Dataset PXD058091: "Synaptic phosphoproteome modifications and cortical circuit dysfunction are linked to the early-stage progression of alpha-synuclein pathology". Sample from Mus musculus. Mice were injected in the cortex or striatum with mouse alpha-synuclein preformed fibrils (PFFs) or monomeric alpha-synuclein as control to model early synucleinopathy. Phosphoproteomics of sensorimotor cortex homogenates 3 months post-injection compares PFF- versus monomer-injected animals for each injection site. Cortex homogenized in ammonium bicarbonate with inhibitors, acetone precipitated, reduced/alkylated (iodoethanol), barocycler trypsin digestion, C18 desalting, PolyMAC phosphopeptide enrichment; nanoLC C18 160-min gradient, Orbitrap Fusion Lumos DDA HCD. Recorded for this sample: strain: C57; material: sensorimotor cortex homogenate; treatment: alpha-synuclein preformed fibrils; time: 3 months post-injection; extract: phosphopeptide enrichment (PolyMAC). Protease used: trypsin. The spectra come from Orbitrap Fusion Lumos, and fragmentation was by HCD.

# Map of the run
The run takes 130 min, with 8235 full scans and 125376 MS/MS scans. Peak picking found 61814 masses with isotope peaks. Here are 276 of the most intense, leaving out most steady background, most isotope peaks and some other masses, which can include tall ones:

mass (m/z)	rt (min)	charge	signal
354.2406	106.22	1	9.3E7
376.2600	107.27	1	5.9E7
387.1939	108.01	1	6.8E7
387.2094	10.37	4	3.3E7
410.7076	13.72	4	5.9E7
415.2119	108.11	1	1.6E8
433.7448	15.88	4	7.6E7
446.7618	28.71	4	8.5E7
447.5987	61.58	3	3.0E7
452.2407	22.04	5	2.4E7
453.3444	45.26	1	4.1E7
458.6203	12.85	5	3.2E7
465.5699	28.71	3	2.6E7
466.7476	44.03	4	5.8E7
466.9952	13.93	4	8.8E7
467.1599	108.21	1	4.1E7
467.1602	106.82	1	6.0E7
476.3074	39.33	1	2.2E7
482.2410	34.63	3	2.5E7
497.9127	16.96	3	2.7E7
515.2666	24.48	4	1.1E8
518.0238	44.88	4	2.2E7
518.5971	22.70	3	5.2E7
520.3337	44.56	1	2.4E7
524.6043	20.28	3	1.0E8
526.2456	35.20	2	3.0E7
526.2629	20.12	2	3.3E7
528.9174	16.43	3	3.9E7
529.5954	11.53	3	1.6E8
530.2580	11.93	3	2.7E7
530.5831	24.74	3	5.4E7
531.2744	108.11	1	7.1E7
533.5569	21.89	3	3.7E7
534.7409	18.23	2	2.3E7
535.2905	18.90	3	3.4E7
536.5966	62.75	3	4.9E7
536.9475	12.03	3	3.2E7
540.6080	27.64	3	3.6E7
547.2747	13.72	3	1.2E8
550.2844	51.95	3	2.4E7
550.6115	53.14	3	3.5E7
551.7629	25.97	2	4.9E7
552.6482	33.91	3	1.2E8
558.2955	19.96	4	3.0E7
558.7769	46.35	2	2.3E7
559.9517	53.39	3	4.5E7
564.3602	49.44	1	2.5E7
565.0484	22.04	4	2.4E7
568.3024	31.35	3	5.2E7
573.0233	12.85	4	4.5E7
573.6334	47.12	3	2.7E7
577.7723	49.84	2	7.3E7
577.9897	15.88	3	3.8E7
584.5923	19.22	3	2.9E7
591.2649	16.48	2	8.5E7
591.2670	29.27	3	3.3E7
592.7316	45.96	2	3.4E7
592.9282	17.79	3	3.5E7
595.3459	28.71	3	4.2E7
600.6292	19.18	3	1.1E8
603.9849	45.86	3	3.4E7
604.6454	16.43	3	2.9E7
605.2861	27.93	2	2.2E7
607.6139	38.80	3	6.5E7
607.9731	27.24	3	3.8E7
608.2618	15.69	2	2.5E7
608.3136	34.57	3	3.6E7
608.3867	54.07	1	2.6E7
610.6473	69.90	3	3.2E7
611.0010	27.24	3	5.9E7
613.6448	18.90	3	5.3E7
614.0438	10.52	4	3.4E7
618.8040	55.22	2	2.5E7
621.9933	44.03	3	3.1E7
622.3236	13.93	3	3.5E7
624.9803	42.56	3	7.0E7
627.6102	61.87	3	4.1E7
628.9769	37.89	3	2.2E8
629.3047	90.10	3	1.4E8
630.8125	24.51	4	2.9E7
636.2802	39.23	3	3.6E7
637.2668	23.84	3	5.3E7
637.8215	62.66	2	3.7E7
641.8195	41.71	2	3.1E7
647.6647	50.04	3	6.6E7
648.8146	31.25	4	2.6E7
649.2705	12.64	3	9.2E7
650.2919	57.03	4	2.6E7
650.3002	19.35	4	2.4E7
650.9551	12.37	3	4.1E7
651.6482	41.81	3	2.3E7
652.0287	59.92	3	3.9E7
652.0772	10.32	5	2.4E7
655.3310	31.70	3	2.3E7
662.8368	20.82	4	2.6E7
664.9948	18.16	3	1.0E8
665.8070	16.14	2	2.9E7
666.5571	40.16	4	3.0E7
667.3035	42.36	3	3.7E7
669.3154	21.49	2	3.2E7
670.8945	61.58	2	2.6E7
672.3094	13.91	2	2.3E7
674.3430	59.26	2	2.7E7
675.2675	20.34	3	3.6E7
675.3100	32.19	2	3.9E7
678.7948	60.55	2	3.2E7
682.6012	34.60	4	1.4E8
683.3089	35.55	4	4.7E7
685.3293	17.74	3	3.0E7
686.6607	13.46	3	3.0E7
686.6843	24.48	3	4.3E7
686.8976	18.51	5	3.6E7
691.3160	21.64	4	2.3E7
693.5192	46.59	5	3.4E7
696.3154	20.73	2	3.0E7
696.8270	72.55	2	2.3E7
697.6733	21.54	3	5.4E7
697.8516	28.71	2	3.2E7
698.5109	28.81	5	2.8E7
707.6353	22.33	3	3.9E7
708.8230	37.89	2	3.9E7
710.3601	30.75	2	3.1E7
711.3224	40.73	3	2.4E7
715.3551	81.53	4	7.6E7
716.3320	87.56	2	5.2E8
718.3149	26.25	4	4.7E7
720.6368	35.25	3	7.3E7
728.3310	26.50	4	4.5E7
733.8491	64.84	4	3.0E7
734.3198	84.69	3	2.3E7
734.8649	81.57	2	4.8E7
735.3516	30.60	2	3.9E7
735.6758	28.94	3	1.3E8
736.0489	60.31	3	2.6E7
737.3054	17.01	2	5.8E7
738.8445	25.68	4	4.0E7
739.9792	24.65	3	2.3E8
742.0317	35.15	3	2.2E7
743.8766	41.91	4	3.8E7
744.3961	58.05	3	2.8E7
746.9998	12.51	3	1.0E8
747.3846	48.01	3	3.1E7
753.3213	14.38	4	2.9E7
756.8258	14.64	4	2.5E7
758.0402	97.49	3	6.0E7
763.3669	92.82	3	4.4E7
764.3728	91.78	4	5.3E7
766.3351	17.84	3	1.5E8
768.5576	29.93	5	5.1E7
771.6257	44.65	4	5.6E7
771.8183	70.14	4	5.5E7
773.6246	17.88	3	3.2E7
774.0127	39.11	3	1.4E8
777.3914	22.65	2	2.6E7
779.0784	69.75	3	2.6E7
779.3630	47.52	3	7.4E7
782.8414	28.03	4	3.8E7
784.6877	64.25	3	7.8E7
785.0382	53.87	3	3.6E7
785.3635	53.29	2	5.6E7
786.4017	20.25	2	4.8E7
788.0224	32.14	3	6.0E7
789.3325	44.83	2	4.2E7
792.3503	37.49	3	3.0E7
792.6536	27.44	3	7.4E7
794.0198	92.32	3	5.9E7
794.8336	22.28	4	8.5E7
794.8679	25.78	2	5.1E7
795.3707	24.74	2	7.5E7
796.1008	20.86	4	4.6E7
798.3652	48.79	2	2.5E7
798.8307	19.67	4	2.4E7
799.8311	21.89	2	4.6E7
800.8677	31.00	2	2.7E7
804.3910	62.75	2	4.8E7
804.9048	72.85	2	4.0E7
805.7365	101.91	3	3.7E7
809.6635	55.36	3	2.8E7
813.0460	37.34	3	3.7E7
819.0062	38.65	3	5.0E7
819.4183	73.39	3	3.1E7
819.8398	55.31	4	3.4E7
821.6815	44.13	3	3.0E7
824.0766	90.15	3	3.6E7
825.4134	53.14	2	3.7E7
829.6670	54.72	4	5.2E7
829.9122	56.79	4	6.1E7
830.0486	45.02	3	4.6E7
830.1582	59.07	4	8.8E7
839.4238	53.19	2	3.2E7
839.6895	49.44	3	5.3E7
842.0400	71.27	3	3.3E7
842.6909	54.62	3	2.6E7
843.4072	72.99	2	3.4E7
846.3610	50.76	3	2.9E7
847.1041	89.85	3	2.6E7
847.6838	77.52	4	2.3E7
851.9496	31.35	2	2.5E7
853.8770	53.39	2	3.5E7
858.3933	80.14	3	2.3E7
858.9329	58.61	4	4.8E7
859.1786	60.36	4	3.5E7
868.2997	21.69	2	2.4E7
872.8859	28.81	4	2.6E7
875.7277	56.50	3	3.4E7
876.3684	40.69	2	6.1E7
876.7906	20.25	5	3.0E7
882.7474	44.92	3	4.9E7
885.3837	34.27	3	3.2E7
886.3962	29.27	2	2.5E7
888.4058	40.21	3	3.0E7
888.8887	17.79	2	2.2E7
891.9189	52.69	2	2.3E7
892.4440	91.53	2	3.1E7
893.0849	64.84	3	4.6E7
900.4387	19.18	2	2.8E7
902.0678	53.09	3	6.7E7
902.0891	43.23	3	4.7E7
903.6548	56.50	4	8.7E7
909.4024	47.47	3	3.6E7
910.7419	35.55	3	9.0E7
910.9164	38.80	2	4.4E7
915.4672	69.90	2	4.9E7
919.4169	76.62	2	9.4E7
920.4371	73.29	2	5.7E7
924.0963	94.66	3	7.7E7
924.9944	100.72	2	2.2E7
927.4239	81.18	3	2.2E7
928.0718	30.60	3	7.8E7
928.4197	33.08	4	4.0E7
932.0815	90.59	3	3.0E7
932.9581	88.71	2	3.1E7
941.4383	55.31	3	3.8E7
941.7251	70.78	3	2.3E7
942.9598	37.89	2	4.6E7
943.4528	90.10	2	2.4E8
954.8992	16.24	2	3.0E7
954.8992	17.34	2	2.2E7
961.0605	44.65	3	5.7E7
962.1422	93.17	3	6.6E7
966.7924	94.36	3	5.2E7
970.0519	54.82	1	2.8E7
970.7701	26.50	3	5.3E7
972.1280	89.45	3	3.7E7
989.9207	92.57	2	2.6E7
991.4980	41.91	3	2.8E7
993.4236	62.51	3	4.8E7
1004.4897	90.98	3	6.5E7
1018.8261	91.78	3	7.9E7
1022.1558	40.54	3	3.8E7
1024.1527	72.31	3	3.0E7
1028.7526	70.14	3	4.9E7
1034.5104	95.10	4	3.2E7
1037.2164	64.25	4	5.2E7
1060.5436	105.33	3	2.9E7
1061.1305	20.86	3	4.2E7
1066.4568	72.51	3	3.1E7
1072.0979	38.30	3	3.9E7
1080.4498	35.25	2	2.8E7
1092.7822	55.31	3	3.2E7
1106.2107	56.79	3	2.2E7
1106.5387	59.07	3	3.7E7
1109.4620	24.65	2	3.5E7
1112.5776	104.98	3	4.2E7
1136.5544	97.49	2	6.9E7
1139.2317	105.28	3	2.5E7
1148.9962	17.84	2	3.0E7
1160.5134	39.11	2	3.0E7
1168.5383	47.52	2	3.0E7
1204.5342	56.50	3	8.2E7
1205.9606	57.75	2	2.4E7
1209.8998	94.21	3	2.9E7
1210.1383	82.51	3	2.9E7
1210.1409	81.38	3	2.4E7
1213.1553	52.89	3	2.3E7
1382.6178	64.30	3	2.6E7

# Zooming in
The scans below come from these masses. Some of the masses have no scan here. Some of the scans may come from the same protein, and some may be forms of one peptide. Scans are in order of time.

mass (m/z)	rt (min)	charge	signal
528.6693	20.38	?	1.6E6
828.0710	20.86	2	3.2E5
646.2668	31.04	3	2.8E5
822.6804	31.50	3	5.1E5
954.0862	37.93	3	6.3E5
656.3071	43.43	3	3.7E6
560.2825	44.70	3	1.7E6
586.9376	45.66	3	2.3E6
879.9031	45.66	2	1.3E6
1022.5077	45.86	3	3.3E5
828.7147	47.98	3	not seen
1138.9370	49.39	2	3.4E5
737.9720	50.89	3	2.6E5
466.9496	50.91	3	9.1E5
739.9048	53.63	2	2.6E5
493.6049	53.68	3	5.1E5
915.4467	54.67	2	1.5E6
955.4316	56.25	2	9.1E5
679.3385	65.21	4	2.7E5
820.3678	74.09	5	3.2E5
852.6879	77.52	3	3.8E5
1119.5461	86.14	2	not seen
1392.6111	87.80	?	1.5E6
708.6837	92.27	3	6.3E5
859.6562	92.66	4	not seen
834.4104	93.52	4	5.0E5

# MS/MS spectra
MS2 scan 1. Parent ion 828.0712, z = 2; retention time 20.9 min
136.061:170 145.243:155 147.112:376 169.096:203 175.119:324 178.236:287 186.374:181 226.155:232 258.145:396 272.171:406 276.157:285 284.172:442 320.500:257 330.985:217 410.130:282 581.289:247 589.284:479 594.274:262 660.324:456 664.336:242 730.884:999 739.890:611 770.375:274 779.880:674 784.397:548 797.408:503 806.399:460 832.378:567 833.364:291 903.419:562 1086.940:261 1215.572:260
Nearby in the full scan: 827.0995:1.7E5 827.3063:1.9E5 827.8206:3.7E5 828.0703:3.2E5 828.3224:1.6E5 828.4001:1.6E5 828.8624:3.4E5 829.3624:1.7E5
Hits: none found

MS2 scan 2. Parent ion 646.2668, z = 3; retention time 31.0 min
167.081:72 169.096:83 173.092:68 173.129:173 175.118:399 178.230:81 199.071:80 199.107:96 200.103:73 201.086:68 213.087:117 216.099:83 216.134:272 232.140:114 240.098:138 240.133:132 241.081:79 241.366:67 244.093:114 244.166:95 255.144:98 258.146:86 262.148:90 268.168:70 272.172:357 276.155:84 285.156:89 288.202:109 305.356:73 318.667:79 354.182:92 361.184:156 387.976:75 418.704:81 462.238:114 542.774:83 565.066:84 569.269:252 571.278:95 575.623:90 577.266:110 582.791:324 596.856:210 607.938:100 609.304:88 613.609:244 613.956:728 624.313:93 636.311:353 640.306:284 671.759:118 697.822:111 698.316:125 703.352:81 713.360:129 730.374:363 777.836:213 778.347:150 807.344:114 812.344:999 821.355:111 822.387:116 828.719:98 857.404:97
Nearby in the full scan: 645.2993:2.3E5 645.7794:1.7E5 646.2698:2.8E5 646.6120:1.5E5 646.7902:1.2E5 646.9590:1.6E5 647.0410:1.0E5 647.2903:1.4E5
Hits:
- SKS(+79.97)C(+57.02)DDGLNTFRDEGR | 0.98
From: Rho GTPase-activating protein 23 (Arhgap23, Q69ZH9)
What each peak is: 175.118 (y1), 199.107 (b2-NH3), 216.134 (b2), 232.140 (y2), 285.156 (b3-H3PO4), 361.184 (y3), 582.791 (y10(2+)), 613.609 (prec-H3PO4(3+)), 640.306 (y11(2+)), 697.822 (y12(2+)), 777.836 (y13(2+)), 812.344 (y14-H3PO4(2+))

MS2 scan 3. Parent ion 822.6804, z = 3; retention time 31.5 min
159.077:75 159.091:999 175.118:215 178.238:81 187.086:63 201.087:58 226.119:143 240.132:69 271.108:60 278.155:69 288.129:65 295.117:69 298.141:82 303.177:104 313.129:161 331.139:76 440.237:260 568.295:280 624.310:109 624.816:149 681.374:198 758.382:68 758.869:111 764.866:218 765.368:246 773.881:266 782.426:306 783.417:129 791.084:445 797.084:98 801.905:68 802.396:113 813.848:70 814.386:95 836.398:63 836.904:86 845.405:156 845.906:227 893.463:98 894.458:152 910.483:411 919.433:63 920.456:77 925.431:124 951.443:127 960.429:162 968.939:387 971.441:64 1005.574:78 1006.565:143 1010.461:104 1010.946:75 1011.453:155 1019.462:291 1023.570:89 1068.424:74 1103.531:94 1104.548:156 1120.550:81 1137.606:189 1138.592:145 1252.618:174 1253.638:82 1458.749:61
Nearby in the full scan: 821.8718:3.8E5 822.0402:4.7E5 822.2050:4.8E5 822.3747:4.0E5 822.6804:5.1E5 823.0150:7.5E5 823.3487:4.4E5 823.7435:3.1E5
Hits:
- GSWTSC(+57.02)SSGS(+79.97)HDNIQTIQHQR | 0.70
- GSWTSC(+57.02)S(+79.97)SGSHDNIQTIQHQR | 0.15
- GSWTSC(+57.02)SS(+79.97)GSHDNIQTIQHQR | 0.15
Positional isomers that this scan does not fully resolve.
From: Rap guanine nucleotide exchange factor 2 (Rapgef2, Q8CHG7)
What each peak is, taking the likeliest candidate: 159.091 (imm. W), 175.118 (y1), 303.177 (y2), 313.129 (b3-H2O), 331.139 (b3), 440.237 (y3), 568.295 (y4), 681.374 (y5), 758.382 (y13-H3PO4(2+)), 782.426 (y6), 845.405 (y15-H3PO4(2+)), 845.906 (y15-H3PO4(2+) iso1), 893.463 (y7-NH3), 910.483 (y7), 925.431 (y16-H3PO4(2+)), 968.939 (y17-H3PO4(2+)), 1019.462 (y18-H3PO4(2+)), 1023.570 (y8), 1137.606 (y9), 1252.618 (y10)

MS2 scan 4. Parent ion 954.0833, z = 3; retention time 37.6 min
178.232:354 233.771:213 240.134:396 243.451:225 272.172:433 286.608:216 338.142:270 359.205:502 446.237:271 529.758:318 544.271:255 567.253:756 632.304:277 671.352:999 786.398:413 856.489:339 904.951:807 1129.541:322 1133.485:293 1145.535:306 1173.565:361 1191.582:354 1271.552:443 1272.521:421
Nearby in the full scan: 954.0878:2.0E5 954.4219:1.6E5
Hits:
- KQAEDTISNASSQLS(+79.97)SPPTS(+79.97)PQSSPR | 0.40
- KQAEDTISNASSQLSS(+79.97)PPTS(+79.97)PQSSPR | 0.35
- KQAEDTISNASSQLS(+79.97)SPPT(+79.97)SPQSSPR | 0.05
Positional isomers that this scan does not fully resolve.
From: Rap guanine nucleotide exchange factor 2 (Rapgef2, Q8CHG7), if the peptide is right
What each peak is, taking the likeliest candidate: 240.134 (b2-NH3), 272.172 (y2), 359.205 (y3), 446.237 (y4), 529.758 (b10(2+)), 567.253 (y10(2+)), 671.352 (y6), 786.398 (b7), 1133.485 (y10), 1145.535 (b11)

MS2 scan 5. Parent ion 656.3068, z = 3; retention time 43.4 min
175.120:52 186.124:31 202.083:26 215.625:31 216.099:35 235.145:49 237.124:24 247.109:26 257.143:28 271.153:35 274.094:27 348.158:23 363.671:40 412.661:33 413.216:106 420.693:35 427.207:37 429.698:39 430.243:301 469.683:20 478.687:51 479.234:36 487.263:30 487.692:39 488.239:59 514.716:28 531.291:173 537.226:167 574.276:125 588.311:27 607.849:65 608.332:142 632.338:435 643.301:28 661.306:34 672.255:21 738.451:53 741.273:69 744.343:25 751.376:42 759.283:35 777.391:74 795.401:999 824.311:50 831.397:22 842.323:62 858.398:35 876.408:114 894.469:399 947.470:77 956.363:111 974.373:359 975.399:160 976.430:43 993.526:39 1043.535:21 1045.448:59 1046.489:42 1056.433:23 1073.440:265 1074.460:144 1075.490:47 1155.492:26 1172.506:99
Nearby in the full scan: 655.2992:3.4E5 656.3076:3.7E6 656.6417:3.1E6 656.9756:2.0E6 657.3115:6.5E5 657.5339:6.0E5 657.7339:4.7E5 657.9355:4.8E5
Hits:
- NRS(+79.97)SFSTNVVYTTPGTR | 0.55
- NRSS(+79.97)FSTNVVYTTPGTR | 0.40
Positional isomers that this scan does not fully resolve.
From: Adenylate cyclase type 1 (Adcy1, O88444)
What each peak is, taking the likeliest candidate: 175.120 (y1), 215.625 (y4(2+)), 216.099 (internal-TN), 257.143 (y5-H2O(2+)), 271.153 (b2), 413.216 (y4-NH3), 427.207 (b4-H3PO4), 430.243 (y4), 478.687 (b8-H2O(2+)), 487.692 (b8(2+)), 488.239 (b9-H3PO4(2+)), 531.291 (y5), 537.226 (b9(2+)), 574.276 (b5-H3PO4), 632.338 (y6), 661.306 (b6-H3PO4), 672.255 (b5), 741.273 (b6-H2O), 759.283 (b6), 777.391 (y7-H2O), 795.401 (y7), 842.323 (b7-H2O), 876.408 (b8-H3PO4), 894.469 (y8), 956.363 (b8-H2O), 974.373 (b8), 1045.448 (a9), 1073.440 (b9), 1155.492 (b10-NH3), 1172.506 (b10)

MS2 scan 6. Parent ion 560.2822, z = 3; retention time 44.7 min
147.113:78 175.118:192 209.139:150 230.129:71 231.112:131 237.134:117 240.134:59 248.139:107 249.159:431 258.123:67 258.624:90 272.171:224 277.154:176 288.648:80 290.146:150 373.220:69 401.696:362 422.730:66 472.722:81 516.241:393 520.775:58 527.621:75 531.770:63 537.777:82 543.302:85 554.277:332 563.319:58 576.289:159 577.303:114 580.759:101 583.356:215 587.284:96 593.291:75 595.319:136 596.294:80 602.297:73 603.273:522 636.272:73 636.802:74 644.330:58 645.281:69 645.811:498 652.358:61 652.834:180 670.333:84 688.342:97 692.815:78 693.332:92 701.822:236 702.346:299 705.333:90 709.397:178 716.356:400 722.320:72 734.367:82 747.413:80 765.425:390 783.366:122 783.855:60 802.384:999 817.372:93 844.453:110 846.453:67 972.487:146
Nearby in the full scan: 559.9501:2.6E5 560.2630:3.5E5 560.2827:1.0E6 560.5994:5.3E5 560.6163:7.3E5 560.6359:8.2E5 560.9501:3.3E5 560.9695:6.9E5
Hits:
- QFLSETEKLSPEDR | 0.99
From: Ubiquitin carboxyl-terminal hydrolase isozyme L1 (Uchl1, Q9R0P9)
What each peak is: 175.118 (y1), 248.139 (a2), 258.123 (b2-H2O), 258.624 (y4(2+)), 290.146 (y2), 422.730 (y7(2+)), 516.241 (y4), 537.777 (y9(2+)), 554.277 (prec-H2O(3+)), 587.284 (b5-H2O), 593.291 (y10-H2O(2+)), 602.297 (y10(2+)), 603.273 (y5), 636.802 (y11-H2O(2+)), 645.811 (y11(2+)), 716.356 (y6), 817.372 (b7-H2O), 844.453 (y7)
Likely interfering peptide: HVLSGTLGIPEHTYR, charge 3, m/z 560.63; its peaks: 237.134 (b2), 576.289 (y4), 595.319 (b6), 705.333 (y5), 765.425 (b8), 802.384 (y6), 972.487 (y8)

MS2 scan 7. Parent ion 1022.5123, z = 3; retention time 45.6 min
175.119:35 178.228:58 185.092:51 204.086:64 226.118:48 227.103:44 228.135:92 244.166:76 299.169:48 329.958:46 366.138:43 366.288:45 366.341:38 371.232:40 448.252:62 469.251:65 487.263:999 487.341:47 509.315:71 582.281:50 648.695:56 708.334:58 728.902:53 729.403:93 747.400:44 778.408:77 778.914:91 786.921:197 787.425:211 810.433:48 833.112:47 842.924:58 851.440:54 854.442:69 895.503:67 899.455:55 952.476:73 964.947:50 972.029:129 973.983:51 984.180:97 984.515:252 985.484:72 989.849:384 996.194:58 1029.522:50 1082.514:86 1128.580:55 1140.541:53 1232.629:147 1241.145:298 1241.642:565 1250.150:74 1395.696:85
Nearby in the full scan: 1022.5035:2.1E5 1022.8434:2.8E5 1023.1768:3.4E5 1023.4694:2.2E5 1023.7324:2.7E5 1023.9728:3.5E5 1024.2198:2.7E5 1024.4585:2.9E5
Hits:
- LNATAS(+79.97)LEQDKIEPPRAPRPQADPSAGR | 0.50
- LNAT(+79.97)ASLEQDKIEPPRAPRPQADPSAGR | 0.40
Positional isomers that this scan does not fully resolve.
From: Wolframin (Wfs1, P56695)
What each peak is, taking the likeliest candidate: 175.119 (y1), 185.092 (internal-PS), 226.118 (internal-PQ), 227.103 (internal-EP), 228.135 (b2), 299.169 (b3), 371.232 (internal-KIE), 469.251 (y5-H2O), 487.263 (y5), 729.403 (y14-H2O(2+)), 778.408 (y15-NH3(2+)), 778.914 (y15-NH3(2+) iso1), 786.921 (y15(2+)), 787.425 (y15(2+) iso1), 842.924 (y16-NH3(2+)), 851.440 (y16(2+)), 899.455 (y17-NH3(2+)), 972.029 (y18(2+)), 989.849 (prec-H3PO4(3+)), 1232.629 (b22(2+)), 1241.145 (b23-H3PO4(2+)), 1241.642 (b23-H3PO4(2+) iso1), 1395.696 (b13-H3PO4)

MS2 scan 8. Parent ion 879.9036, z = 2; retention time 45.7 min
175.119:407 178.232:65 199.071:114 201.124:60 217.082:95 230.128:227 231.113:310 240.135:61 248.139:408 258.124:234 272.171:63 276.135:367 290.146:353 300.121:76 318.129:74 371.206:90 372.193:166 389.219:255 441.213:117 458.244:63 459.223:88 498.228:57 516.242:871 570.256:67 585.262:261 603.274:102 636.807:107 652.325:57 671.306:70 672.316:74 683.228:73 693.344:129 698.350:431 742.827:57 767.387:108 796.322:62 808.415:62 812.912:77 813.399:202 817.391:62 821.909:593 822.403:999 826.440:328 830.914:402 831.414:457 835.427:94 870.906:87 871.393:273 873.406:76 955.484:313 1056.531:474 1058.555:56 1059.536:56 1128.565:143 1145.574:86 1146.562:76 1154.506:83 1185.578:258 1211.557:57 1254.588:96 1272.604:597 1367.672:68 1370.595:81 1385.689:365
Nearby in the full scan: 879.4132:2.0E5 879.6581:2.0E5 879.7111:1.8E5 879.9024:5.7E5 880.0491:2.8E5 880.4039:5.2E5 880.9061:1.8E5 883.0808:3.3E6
Against scan 6, this peptide measures about 79.97 Da heavier. Recurring here: that scan's y1, y2 and y4. Moved by the same mass: that scan's y6 to 796.322.
Hits:
- QFLSETEKLS(+79.97)PEDR | 0.99
From: Ubiquitin carboxyl-terminal hydrolase isozyme L1 (Uchl1, Q9R0P9)
What each peak is: 175.119 (y1), 199.071 (internal-SE-H2O), 201.124 (internal-LS), 217.082 (internal-SE), 248.139 (a2), 258.124 (b2-H2O), 276.135 (b2), 290.146 (y2), 300.121 (internal-SET-H2O), 318.129 (internal-SET), 371.206 (b3-H2O), 372.193 (b3-NH3), 389.219 (b3), 458.244 (b4-H2O), 459.223 (b4-NH3), 498.228 (y4-H2O), 516.242 (y4), 585.262 (y5-H3PO4), 636.807 (y11-H3PO4(2+)), 693.344 (y12-H3PO4(2+)), 698.350 (y6-H3PO4), 796.322 (y6), 826.440 (y7-H3PO4), 830.914 (prec-H3PO4(2+)), 831.414 (prec-H3PO4(2+) iso1), 870.906 (prec-H2O(2+)), 871.393 (prec-NH3(2+)), 955.484 (y8-H3PO4), 1056.531 (y9-H3PO4), 1058.555 (b9-H2O), 1059.536 (b9-NH3), 1145.574 (b10-H3PO4), 1154.506 (y9), 1185.578 (y10-H3PO4), 1272.604 (y11-H3PO4), 1370.595 (y11), 1385.689 (y12-H3PO4)

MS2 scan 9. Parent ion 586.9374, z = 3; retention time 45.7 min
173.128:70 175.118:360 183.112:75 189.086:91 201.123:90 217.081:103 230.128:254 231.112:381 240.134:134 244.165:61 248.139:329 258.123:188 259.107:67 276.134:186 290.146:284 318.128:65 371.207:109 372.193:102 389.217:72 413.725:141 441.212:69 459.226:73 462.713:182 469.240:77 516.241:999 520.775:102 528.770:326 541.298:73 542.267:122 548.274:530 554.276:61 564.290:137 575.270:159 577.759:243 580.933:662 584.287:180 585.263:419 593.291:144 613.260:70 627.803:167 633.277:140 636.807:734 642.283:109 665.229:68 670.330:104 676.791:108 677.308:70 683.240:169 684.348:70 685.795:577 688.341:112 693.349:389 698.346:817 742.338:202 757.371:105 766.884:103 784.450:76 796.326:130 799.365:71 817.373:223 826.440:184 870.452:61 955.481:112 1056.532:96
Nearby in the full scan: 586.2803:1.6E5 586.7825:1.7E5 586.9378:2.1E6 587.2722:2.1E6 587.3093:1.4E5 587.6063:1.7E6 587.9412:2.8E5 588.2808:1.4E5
The same neutral mass as scan 8, in a different charge state and at about the same time. The peaks in common include scan 8's b2, b3, y1, y2, y4 and y6.
Hits:
- QFLSETEKLS(+79.97)PEDR | 0.99
From: Ubiquitin carboxyl-terminal hydrolase isozyme L1 (Uchl1, Q9R0P9)
What each peak is: 173.128 (internal-LS-CO), 175.118 (y1), 183.112 (internal-LS-H2O), 189.086 (internal-SE-CO), 201.123 (internal-LS), 217.081 (internal-SE), 248.139 (a2), 258.123 (b2-H2O), 259.107 (b2-NH3), 276.134 (b2), 290.146 (y2), 318.128 (internal-SET), 371.207 (b3-H2O), 372.193 (b3-NH3), 389.217 (b3), 413.725 (y7-H3PO4(2+)), 459.226 (b4-NH3), 462.713 (y7(2+)), 516.241 (y4), 528.770 (y9-H3PO4(2+)), 554.276 (prec-H3PO4(3+)), 577.759 (y9(2+)), 580.933 (prec-H2O(3+)), 585.263 (y5-H3PO4), 593.291 (y10-H3PO4(2+)), 633.277 (y10-H2O(2+)), 636.807 (y11-H3PO4(2+)), 642.283 (y10(2+)), 665.229 (y5-H2O), 676.791 (y11-H2O(2+)), 683.240 (y5), 685.795 (y11(2+)), 693.349 (y12-H3PO4(2+)), 698.346 (y6-H3PO4), 742.338 (y12(2+)), 766.884 (y13-H3PO4(2+)), 796.326 (y6), 817.373 (b7-H2O), 826.440 (y7-H3PO4), 955.481 (y8-H3PO4), 1056.532 (y9-H3PO4)

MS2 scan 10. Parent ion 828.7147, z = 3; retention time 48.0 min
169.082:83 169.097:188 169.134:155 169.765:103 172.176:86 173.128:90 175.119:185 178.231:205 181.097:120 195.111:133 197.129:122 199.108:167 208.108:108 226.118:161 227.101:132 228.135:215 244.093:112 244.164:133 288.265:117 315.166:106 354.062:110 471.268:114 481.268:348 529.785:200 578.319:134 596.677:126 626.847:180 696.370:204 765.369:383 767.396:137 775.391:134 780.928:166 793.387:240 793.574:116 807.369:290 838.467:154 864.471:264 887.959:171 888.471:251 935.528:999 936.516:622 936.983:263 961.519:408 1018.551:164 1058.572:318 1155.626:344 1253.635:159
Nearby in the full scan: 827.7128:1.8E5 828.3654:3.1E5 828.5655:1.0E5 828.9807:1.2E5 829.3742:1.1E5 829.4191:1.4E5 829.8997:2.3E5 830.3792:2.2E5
Hits:
- (+42.01)-MNSGT(+79.97)PPPSPSGPPPPPAPQPQAR | 0.45
- (+42.01)-MNSGTPPPS(+79.97)PSGPPPPPAPQPQAR | 0.20
- (+42.01)-MNS(+79.97)GTPPPSPSGPPPPPAPQPQAR | 0.15
Positional isomers that this scan does not fully resolve.
From: Wolframin (Wfs1, P56695)
What each peak is, taking the likeliest candidate: 175.119 (y1), 471.268 (y4), 481.268 (y9(2+)), 529.785 (y10(2+)), 578.319 (y11(2+)), 626.847 (y12(2+)), 696.370 (y6), 864.471 (y8), 887.959 (y18(2+)), 961.519 (y9), 1058.572 (y10), 1155.626 (y11)

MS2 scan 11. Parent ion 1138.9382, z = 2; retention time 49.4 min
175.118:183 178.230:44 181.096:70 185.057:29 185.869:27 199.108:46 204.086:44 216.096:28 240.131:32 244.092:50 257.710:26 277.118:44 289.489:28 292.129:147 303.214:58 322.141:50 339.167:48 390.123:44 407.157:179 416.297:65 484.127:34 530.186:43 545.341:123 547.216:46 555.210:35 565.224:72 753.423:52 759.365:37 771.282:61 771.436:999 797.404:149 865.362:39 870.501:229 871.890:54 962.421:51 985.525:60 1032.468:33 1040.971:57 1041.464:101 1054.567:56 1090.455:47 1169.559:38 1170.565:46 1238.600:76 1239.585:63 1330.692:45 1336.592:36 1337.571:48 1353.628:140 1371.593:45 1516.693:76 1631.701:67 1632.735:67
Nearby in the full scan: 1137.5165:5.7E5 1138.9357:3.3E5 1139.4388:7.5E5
Hits:
- SAYQDYDS(+79.97)DS(+79.97)DVPEELKR | 0.55
- SAYQDY(+79.97)DSDS(+79.97)DVPEELKR | 0.35
- SAYQDY(+79.97)DS(+79.97)DSDVPEELKR | 0.05
Positional isomers that this scan does not fully resolve.
From: Syndetin (Vps50, Q8CI71)
What each peak is, taking the likeliest candidate: 175.118 (y1), 216.096 (internal-QD-CO), 244.092 (internal-QD), 292.129 (internal-YQ), 303.214 (y2), 322.141 (b3), 407.157 (internal-YQD), 416.297 (y3), 545.341 (y4), 547.216 (b5-H2O), 565.224 (b5), 753.423 (y6-H2O), 771.436 (y6), 865.362 (y14-H3PO4(2+)), 870.501 (y7), 985.525 (y8), 1054.567 (y9-H3PO4), 1169.559 (y10-H3PO4), 1170.565 (y10-H3PO4 iso1), 1336.592 (y11-H3PO4)

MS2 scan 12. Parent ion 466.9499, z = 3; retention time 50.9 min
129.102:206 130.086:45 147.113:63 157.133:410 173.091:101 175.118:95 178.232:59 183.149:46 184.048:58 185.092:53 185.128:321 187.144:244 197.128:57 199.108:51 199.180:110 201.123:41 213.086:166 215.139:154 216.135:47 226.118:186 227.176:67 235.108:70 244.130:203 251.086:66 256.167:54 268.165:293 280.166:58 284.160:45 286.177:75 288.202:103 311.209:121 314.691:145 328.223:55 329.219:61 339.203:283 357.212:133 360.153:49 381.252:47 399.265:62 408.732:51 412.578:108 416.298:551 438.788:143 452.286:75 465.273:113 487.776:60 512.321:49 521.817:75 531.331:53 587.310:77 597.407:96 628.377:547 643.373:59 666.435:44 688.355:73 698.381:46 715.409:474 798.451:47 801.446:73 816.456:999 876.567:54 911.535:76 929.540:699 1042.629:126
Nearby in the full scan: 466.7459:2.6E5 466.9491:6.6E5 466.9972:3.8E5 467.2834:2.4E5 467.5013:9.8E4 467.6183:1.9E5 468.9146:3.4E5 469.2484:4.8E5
Hits:
- IAATILTSPDLRK | 0.99
From: Aspartate aminotransferase, mitochondrial (Got2, P05202)
What each peak is: 129.102 (y1-H2O), 130.086 (y1-NH3), 147.113 (y1), 157.133 (a2), 173.091 (internal-AT), 185.092 (internal-SP), 185.128 (b2), 187.144 (internal-TI-CO), 197.128 (internal-TI-H2O), 199.180 (internal-IL-CO), 213.086 (internal-PD), 215.139 (internal-TI), 226.118 (internal-AAT-H2O), 227.176 (internal-IL), 244.130 (internal-AAT), 256.167 (b3), 268.165 (internal-ATI-H2O), 286.177 (internal-ATI), 314.691 (y5(2+)), 328.223 (internal-TIL), 329.219 (a4), 339.203 (b4-H2O), 357.212 (b4), 399.265 (y3-NH3), 408.732 (y7(2+)), 416.298 (y3), 452.286 (b5-H2O), 465.273 (y8(2+)), 521.817 (y9(2+)), 531.331 (y4), 628.377 (y5), 643.373 (y12(2+)), 698.381 (y6-NH3), 715.409 (y6), 798.451 (y7-H2O), 816.456 (y7), 911.535 (y8-H2O), 929.540 (y8), 1042.629 (y9)

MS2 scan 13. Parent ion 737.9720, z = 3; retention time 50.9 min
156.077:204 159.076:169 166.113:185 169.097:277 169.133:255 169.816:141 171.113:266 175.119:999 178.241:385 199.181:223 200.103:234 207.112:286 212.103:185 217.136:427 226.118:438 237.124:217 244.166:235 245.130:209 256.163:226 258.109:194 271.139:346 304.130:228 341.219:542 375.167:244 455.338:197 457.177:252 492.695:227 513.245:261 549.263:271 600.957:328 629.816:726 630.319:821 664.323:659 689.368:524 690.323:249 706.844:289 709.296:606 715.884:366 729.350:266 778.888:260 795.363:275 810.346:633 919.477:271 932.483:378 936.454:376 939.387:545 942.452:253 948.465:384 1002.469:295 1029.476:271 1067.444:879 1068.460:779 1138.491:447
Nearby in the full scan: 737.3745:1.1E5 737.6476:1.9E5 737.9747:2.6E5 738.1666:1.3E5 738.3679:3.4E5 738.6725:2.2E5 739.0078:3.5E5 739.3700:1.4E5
Hits:
- SFS(+79.97)APYPTAAAGAETC(+57.02)SSAER with an M+1 precursor | 0.30
- S(+79.97)FSAPYPTAAAGAETC(+57.02)SSAER with an M+1 precursor | 0.25
- SFSAPY(+79.97)PTAAAGAETC(+57.02)SSAER with an M+1 precursor | 0.15
- SFSAPYPT(+79.97)AAAGAETC(+57.02)SSAER with an M+1 precursor | 0.15
Positional isomers that this scan does not fully resolve.
From: Dapper homolog 3 (Dact3, Q0PHV7)
What each peak is, taking the likeliest candidate: 175.119 (y1), 200.103 (internal-AAG), 207.112 (a2), 258.109 (internal-GAE), 271.139 (internal-AAAG), 304.130 (b3-H3PO4), 375.167 (b4-H3PO4), 549.263 (y5), 709.296 (y6), 810.346 (y7), 939.387 (y8), 1067.444 (y10), 1138.491 (y11)

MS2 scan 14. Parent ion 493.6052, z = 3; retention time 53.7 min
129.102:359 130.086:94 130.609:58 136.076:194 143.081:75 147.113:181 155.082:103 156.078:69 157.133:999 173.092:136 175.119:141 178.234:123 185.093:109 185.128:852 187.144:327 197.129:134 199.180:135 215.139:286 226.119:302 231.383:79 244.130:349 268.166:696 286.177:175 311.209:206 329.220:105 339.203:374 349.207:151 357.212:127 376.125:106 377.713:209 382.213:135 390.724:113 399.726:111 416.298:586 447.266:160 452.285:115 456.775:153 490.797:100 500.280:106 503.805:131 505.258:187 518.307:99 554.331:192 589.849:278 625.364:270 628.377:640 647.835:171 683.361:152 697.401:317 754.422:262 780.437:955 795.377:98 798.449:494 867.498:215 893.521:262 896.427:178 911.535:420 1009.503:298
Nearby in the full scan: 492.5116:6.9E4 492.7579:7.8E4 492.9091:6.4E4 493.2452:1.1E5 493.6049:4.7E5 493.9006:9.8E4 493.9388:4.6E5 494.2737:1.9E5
Against scan 12, the neutral mass is about 79.97 Da heavier. The peaks in common include that scan's b2, b4, y1, y3 and y5. Shifted by that mass, divided by the ion's charge: that scan's y6 to 795.377, y7 to 896.427, y8 to 1009.503, y8(2+) to 505.258, y12(2+) to 683.361.
Hits:
- IAATILTS(+79.97)PDLRK | 0.98
From: Aspartate aminotransferase, mitochondrial (Got2, P05202)
What each peak is: 129.102 (y1-H2O), 130.086 (y1-NH3), 143.081 (internal-AA), 147.113 (y1), 155.082 (internal-AT-H2O), 157.133 (a2), 173.092 (internal-AT), 185.128 (b2), 187.144 (internal-TI-CO), 197.129 (internal-TI-H2O), 215.139 (internal-TI), 226.119 (internal-AAT-H2O), 244.130 (internal-AAT), 268.166 (internal-ATI-H2O), 286.177 (internal-ATI), 329.220 (a4), 339.203 (b4-H2O), 349.207 (y6-H3PO4(2+)), 357.212 (b4), 399.726 (y7-H3PO4(2+)), 416.298 (y3), 452.285 (b5-H2O), 505.258 (y8(2+)), 628.377 (y5), 647.835 (y11(2+)), 683.361 (y12(2+)), 697.401 (y6-H3PO4), 795.377 (y6), 798.449 (y7-H3PO4), 896.427 (y7), 911.535 (y8-H3PO4), 1009.503 (y8)

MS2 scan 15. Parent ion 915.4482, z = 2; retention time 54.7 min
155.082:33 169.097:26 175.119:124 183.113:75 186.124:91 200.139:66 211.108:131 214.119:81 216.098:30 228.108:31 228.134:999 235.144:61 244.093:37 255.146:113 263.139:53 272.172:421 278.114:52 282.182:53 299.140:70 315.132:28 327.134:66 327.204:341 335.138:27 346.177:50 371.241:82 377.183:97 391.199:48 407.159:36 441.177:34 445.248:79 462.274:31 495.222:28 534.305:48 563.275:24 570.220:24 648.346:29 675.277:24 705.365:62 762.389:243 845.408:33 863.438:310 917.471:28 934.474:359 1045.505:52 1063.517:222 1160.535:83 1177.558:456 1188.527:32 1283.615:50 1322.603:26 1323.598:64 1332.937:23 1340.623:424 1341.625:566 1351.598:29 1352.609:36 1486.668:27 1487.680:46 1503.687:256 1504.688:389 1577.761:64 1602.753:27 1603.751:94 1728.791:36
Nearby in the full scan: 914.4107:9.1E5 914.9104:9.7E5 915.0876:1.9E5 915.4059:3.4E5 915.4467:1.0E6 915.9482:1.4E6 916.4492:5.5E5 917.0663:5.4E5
Hits:
- INVYYNEATGGNYVPR | 0.99
From: Tubulin beta-4A chain (Tubb4a, Q9D6F9)
What each peak is: 175.119 (y1), 186.124 (internal-NV-CO), 200.139 (a2), 211.108 (b2-NH3), 214.119 (internal-NV), 216.098 (internal-TGG), 228.134 (b2), 235.144 (internal-VY-CO), 244.093 (internal-NE), 255.146 (y2-NH3), 263.139 (internal-VY), 272.172 (y2), 278.114 (internal-YN), 299.140 (internal-YY-CO), 315.132 (internal-NEA), 327.134 (internal-YY), 327.204 (b3), 335.138 (internal-GNY), 371.241 (y3), 377.183 (internal-NVY), 407.159 (internal-YNE), 441.177 (internal-YYN), 534.305 (y4), 570.220 (internal-YYNE), 648.346 (y5), 705.365 (y6), 762.389 (y7), 863.438 (y8), 934.474 (y9), 1045.505 (y10-H2O), 1063.517 (y10), 1160.535 (y11-NH3), 1177.558 (y11), 1322.603 (y12-H2O), 1323.598 (y12-NH3), 1340.623 (y12), 1341.625 (y12 iso1), 1486.668 (y13-NH3), 1487.680 (y13-NH3 iso1), 1503.687 (y13), 1504.688 (y13 iso1), 1602.753 (y14)

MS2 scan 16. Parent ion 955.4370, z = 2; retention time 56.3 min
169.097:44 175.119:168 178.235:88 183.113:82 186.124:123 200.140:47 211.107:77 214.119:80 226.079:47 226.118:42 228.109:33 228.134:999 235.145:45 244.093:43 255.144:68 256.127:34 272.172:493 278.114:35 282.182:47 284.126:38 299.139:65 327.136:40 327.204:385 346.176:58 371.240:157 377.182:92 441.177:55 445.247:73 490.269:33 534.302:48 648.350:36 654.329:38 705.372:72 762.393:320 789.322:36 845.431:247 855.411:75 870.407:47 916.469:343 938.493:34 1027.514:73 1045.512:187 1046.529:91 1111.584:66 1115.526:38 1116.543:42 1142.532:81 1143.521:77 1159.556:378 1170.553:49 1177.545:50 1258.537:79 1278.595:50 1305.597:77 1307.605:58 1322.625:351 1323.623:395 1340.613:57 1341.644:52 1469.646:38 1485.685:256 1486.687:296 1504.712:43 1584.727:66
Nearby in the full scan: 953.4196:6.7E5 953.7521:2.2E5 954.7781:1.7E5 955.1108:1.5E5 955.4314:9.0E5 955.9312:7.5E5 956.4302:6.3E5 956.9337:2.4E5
Against scan 15, this peptide measures about 79.98 Da heavier. Shared peaks include scan 15's b3, y1, y2, y3, y4, y5, y6 and y7.
Hits:
- INVYYNEAT(+79.97)GGNYVPR | 0.90
From: Tubulin beta-4A chain (Tubb4a, Q9D6F9)
What each peak is: 175.119 (y1), 186.124 (internal-NV-CO), 200.140 (a2), 211.107 (b2-NH3), 214.119 (internal-NV), 228.134 (b2), 244.093 (internal-NE), 255.144 (y2-NH3), 272.172 (y2), 278.114 (internal-YN), 299.139 (internal-YY-CO), 327.136 (internal-YY), 327.204 (b3), 371.240 (y3), 377.182 (internal-NVY), 441.177 (internal-YYN), 490.269 (b4), 534.302 (y4), 648.350 (y5), 705.372 (y6), 762.393 (y7), 845.431 (y8-H3PO4), 916.469 (y9-H3PO4), 1045.512 (y10-H3PO4), 1159.556 (y11-H3PO4), 1278.595 (b12-H3PO4), 1322.625 (y12-H3PO4), 1323.623 (y12-H3PO4 iso1), 1485.685 (y13-H3PO4), 1486.687 (y13-H3PO4 iso1), 1584.727 (y14-H3PO4)

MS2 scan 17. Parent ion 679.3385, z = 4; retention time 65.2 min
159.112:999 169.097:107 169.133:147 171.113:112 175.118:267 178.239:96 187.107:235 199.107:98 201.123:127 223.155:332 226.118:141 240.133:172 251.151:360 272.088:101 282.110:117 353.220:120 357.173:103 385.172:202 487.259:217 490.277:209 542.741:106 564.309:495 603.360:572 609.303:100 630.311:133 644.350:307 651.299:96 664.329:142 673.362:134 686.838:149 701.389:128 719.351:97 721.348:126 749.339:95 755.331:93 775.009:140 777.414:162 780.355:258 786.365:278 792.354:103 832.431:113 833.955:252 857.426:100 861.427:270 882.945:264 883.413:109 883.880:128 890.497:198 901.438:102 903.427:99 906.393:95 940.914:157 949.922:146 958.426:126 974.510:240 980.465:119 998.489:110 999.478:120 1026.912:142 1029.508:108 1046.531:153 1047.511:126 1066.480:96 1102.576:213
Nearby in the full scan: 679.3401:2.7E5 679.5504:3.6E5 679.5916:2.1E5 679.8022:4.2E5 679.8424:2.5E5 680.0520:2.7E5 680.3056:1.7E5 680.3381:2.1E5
Hits:
- HIPAALPVSGTLSSS(+79.97)NPDLLQSHHR | 0.35
- HIPAALPVSGTLSS(+79.97)SNPDLLQSHHR | 0.35
- HIPAALPVS(+79.97)GTLSSSNPDLLQSHHR | 0.05
- HIPAALPVSGTLS(+79.97)SSNPDLLQSHHR | 0.05
Positional isomers that this scan does not fully resolve.
From: Rap guanine nucleotide exchange factor 2 (Rapgef2, Q8CHG7)
What each peak is, taking the likeliest candidate: 175.118 (y1), 223.155 (a2), 240.133 (internal-PAA), 251.151 (b2), 353.220 (internal-IPAA), 490.277 (b5), 603.360 (b6), 664.329 (y5), 686.838 (y12-H3PO4(2+)), 777.414 (y6), 890.497 (y7), 949.922 (y17-NH3(2+)), 958.426 (y17(2+)), 1102.576 (y9)

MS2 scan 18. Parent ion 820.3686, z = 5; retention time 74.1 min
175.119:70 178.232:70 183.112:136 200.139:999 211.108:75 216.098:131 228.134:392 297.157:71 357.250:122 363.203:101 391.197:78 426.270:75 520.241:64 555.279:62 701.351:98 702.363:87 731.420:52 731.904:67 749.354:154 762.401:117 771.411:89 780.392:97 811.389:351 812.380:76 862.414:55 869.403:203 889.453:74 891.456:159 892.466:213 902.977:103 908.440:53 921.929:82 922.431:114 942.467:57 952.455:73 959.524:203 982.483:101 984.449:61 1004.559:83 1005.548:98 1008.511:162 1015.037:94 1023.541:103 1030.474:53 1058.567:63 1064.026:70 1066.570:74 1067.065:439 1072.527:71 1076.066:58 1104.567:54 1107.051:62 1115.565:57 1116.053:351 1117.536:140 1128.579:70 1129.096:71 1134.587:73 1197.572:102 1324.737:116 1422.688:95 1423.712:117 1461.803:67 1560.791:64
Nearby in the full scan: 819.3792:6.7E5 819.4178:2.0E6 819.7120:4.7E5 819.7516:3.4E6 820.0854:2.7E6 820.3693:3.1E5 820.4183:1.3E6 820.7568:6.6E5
Hits:
- S(+79.97)ASQDRLEDVTTHHPWPC(+57.02)STSQDALSQLGQEGWHR with an M+1 precursor | 0.65
- SAS(+79.97)QDRLEDVTTHHPWPC(+57.02)STSQDALSQLGQEGWHR with an M+1 precursor | 0.20
Positional isomers that this scan does not fully resolve.
From: Rho GTPase-activating protein 23 (Arhgap23, Q69ZH9)
What each peak is, taking the likeliest candidate: 175.119 (y1), 555.279 (y4), 812.380 (y6), 869.403 (y7), 921.929 (b16-H3PO4(2+)), 922.431 (b16-H3PO4(2+) iso1), 982.483 (y8), 984.449 (b9-H3PO4), 1030.474 (y18(2+)), 1197.572 (y10)

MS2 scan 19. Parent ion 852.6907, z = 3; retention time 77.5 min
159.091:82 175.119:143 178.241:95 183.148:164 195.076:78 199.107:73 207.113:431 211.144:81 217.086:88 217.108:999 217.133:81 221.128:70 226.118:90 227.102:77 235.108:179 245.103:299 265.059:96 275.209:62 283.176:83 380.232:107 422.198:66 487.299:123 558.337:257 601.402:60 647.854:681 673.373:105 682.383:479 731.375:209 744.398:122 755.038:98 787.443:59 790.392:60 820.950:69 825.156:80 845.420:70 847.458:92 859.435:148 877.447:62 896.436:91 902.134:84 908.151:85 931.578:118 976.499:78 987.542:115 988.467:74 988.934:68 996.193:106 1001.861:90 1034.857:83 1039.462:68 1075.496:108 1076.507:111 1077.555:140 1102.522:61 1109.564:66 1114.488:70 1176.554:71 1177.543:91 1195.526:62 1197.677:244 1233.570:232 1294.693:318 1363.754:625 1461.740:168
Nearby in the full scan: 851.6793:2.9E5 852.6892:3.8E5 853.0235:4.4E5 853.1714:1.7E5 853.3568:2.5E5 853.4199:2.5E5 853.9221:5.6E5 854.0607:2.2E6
Hits:
- SFFT(+79.97)DGSLDSWGTSEDADAPSKR | 0.30
- SFFTDGS(+79.97)LDSWGTSEDADAPSKR | 0.30
- SFFTDGSLDS(+79.97)WGTSEDADAPSKR | 0.30
Positional isomers that this scan does not fully resolve.
From: Rho GTPase-activating protein 23 (Arhgap23, Q69ZH9)
What each peak is, taking the likeliest candidate: 159.091 (imm. W), 175.119 (y1), 207.113 (a2), 235.108 (b2), 487.299 (y4), 558.337 (y5), 673.373 (y6), 744.398 (y7), 859.435 (y8), 988.467 (y9), 988.934 (y19-NH3(2+)), 1075.496 (y10), 1076.507 (y10 iso1), 1176.554 (y11), 1233.570 (y12)

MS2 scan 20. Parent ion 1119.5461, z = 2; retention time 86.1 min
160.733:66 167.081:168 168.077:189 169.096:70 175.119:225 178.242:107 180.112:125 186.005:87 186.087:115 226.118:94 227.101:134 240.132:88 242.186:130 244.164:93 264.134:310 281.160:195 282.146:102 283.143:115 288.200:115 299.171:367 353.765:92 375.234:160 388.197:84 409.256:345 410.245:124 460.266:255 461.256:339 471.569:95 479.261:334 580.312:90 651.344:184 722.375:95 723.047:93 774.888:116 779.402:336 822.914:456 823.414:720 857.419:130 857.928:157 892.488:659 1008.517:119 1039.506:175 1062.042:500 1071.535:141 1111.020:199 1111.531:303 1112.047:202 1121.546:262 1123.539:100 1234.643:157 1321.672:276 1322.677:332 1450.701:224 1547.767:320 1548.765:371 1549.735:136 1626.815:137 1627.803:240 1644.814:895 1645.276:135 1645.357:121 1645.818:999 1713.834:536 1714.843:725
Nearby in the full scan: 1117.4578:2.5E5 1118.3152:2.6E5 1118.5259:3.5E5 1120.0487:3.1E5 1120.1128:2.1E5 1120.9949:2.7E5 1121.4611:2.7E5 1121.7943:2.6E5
Hits:
- QGLKS(+79.97)PPESLNDLGAFESLR | 0.99
From: Syndetin (Vps50, Q8CI71)
What each peak is: 168.077 (b2-H2O), 175.119 (y1), 186.087 (b2), 227.101 (internal-PE), 242.186 (internal-LK), 281.160 (b3-H2O), 282.146 (b3-NH3), 288.200 (y2), 299.171 (b3), 375.234 (y3), 409.256 (b4-H2O), 651.344 (y5), 722.375 (y6), 779.402 (y7), 822.914 (y15(2+)), 823.414 (y15(2+) iso1), 857.419 (y16-H3PO4(2+)), 857.928 (y16-H3PO4(2+) iso1), 892.488 (y8), 1111.020 (prec-NH3(2+)), 1121.546 (y10), 1234.643 (y11), 1321.672 (y12), 1322.677 (y12 iso1), 1450.701 (y13), 1547.767 (y14), 1548.765 (y14 iso1), 1626.815 (y15-H2O), 1627.803 (y15-NH3), 1644.814 (y15), 1645.818 (y15 iso1), 1713.834 (y16-H3PO4), 1714.843 (y16-H3PO4 iso1)

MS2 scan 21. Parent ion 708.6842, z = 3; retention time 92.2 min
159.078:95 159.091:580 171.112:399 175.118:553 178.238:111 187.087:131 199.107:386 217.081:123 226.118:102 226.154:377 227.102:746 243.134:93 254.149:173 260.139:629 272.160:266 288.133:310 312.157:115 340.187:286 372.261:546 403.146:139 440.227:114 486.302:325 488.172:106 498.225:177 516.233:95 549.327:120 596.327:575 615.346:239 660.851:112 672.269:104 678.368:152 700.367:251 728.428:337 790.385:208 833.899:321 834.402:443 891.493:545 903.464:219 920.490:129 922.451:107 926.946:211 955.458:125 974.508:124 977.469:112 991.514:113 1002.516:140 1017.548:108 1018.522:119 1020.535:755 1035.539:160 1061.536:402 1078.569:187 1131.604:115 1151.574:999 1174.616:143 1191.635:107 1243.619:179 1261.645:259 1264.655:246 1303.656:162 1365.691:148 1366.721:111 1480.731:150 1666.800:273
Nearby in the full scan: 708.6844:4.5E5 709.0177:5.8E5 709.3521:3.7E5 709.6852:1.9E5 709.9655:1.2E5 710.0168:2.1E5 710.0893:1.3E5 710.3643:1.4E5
Hits:
- GITWGEDTLMEYLENPKK | 0.99
From: Cytochrome c, somatic (Cycs, P62897)
What each peak is: 159.091 (imm. W), 171.112 (b2), 217.081 (internal-DT), 226.154 (internal-PK), 243.134 (internal-LE), 254.149 (b3-H2O), 260.139 (internal-TW-CO), 272.160 (b3), 288.133 (internal-TW), 372.261 (y3), 403.146 (internal-GEDT), 440.227 (b4-H2O), 486.302 (y4), 615.346 (y5), 728.428 (y6), 833.899 (y14(2+)), 834.402 (y14(2+) iso1), 891.493 (y7), 926.946 (y15(2+)), 955.458 (b9-H2O), 977.469 (y16(2+)), 1002.516 (y8-H2O), 1020.535 (y8), 1151.574 (y9), 1264.655 (y10), 1365.691 (y11), 1480.731 (y12), 1666.800 (y14)

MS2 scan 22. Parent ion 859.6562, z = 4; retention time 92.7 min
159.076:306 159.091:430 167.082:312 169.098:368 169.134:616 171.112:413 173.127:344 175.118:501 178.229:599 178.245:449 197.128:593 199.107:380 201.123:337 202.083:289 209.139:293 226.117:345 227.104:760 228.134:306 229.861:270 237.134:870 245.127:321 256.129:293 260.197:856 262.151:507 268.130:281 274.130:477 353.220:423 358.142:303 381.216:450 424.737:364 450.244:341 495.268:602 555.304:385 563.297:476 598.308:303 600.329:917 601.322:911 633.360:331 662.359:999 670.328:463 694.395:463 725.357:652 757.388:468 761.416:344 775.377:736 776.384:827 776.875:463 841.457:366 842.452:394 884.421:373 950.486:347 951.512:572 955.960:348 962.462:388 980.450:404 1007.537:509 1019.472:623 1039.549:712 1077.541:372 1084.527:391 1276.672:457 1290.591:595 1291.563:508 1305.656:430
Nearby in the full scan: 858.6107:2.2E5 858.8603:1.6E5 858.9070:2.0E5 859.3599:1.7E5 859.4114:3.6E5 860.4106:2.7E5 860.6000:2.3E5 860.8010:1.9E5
Hits:
- HVPASAVVS(+79.97)SAMNSAPVLGTSPSS(+79.97)PTFTFALSR with an M+2 precursor | 0.25
- HVPASAVVSS(+79.97)AMNSAPVLGTSPSS(+79.97)PTFTFALSR with an M+2 precursor | 0.20
- HVPASAVVSSAMNSAPVLGTS(+79.97)PSS(+79.97)PTFTFALSR with an M+2 precursor | 0.05
Positional isomers that this scan does not fully resolve.
From: Rho GTPase-activating protein 23 (Arhgap23, Q69ZH9), if the peptide is right
What each peak is, taking the likeliest candidate: 175.118 (y1), 209.139 (a2), 237.134 (b2), 245.127 (y2-NH3), 256.129 (internal-PAS), 262.151 (y2), 381.216 (b8(2+)), 563.297 (b6), 598.308 (y11-H3PO4(2+)), 662.359 (b7), 694.395 (y6), 761.416 (b8), 841.457 (y7), 1039.549 (y9)

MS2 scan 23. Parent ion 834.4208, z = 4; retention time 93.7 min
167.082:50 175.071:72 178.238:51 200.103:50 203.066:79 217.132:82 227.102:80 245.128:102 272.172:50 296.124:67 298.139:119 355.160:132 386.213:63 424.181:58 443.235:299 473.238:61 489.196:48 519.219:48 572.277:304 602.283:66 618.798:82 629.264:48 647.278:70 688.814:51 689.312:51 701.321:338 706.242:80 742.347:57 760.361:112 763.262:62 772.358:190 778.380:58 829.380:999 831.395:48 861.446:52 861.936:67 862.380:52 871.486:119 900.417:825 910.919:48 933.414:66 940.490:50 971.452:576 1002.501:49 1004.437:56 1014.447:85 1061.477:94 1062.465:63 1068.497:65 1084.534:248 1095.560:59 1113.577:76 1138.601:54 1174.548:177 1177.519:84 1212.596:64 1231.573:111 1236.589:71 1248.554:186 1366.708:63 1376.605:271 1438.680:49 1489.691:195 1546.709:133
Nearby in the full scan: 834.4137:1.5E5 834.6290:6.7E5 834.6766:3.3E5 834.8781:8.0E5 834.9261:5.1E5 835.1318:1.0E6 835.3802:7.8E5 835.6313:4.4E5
Hits:
- KVAPLATTEDSLASIPFIDEPTS(+79.97)PSIDLQAK | 0.45
- KVAPLATTEDSLASIPFIDEPT(+79.97)SPSIDLQAK | 0.10
Positional isomers that this scan does not fully resolve.
From: Rho GTPase-activating protein 23 (Arhgap23, Q69ZH9), if the peptide is right
What each peak is, taking the likeliest candidate: 618.798 (y11(2+)), 871.486 (y8), 910.919 (y16-NH3(2+)), 1095.560 (b11-H2O), 1113.577 (b11), 1138.601 (y11-H3PO4), 1212.596 (y22(2+)), 1236.589 (y11), 1366.708 (b14-H2O), 1438.680 (b27(2+))

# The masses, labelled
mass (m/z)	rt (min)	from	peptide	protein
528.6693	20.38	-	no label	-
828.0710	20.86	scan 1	no label	-
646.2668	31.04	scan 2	SKS(+79.97)C(+57.02)DDGLNTFRDEGR	Arhgap23
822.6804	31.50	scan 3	GSWTSC(+57.02)SSGS(+79.97)HDNIQTIQHQR (site uncertain)	Rapgef2
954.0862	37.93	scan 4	KQAEDTISNASSQLS(+79.97)SPPTS(+79.97)PQSSPR (only a guess)	Rapgef2, if the peptide is right
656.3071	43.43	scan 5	NRS(+79.97)SFSTNVVYTTPGTR (site uncertain)	Adcy1
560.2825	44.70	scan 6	QFLSETEKLSPEDR	Uchl1
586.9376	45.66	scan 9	QFLSETEKLS(+79.97)PEDR	Uchl1
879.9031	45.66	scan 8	QFLSETEKLS(+79.97)PEDR	Uchl1
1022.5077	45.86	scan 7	LNATAS(+79.97)LEQDKIEPPRAPRPQADPSAGR (site uncertain)	Wfs1
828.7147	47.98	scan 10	(+42.01)-MNSGT(+79.97)PPPSPSGPPPPPAPQPQAR (site uncertain)	Wfs1
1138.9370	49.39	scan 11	SAYQDYDS(+79.97)DS(+79.97)DVPEELKR (site uncertain)	Vps50
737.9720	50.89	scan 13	SFS(+79.97)APYPTAAAGAETC(+57.02)SSAER with an M+1 precursor (site uncertain)	Dact3
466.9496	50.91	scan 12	IAATILTSPDLRK	Got2
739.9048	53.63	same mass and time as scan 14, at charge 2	IAATILTS(+79.97)PDLRK	Got2
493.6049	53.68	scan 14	IAATILTS(+79.97)PDLRK	Got2
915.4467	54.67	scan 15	INVYYNEATGGNYVPR	Tubb4a
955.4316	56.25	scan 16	INVYYNEAT(+79.97)GGNYVPR	Tubb4a
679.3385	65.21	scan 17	HIPAALPVSGTLSSS(+79.97)NPDLLQSHHR (site uncertain)	Rapgef2
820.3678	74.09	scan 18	S(+79.97)ASQDRLEDVTTHHPWPC(+57.02)STSQDALSQLGQEGWHR with an M+1 precursor (site uncertain)	Arhgap23
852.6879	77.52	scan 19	SFFT(+79.97)DGSLDSWGTSEDADAPSKR (site uncertain)	Arhgap23
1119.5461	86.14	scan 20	QGLKS(+79.97)PPESLNDLGAFESLR	Vps50
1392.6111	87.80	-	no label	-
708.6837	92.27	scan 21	GITWGEDTLMEYLENPKK	Cycs
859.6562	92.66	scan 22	HVPASAVVS(+79.97)SAMNSAPVLGTSPSS(+79.97)PTFTFALSR with an M+2 precursor (only a guess)	Arhgap23, if the peptide is right
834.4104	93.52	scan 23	KVAPLATTEDSLASIPFIDEPTS(+79.97)PSIDLQAK (only a guess)	Arhgap23, if the peptide is right

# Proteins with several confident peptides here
- Scans 2, 18 and 19: 3 peptides of Rho GTPase-activating protein 23 (Arhgap23, Q69ZH9). These scans cover residues 314-348, 617-632 and 649-671 of its 1483 residues. Scans 22 and 23 may belong here too.
- Scans 3 and 17: 2 peptides of Rap guanine nucleotide exchange factor 2 (Rapgef2, Q8CHG7). These scans cover residues 571-595 and 1246-1266 of its 1496 residues. Scan 4 may belong here too.
- Scans 7 and 10: 2 peptides of Wolframin (Wfs1, P56695). These scans cover residues 1-24 and 27-54 of its 890 residues.
- Scans 11 and 20: 2 peptides of Syndetin (Vps50, Q8CI71). These scans cover residues 11-30 and 552-569 of its 964 residues.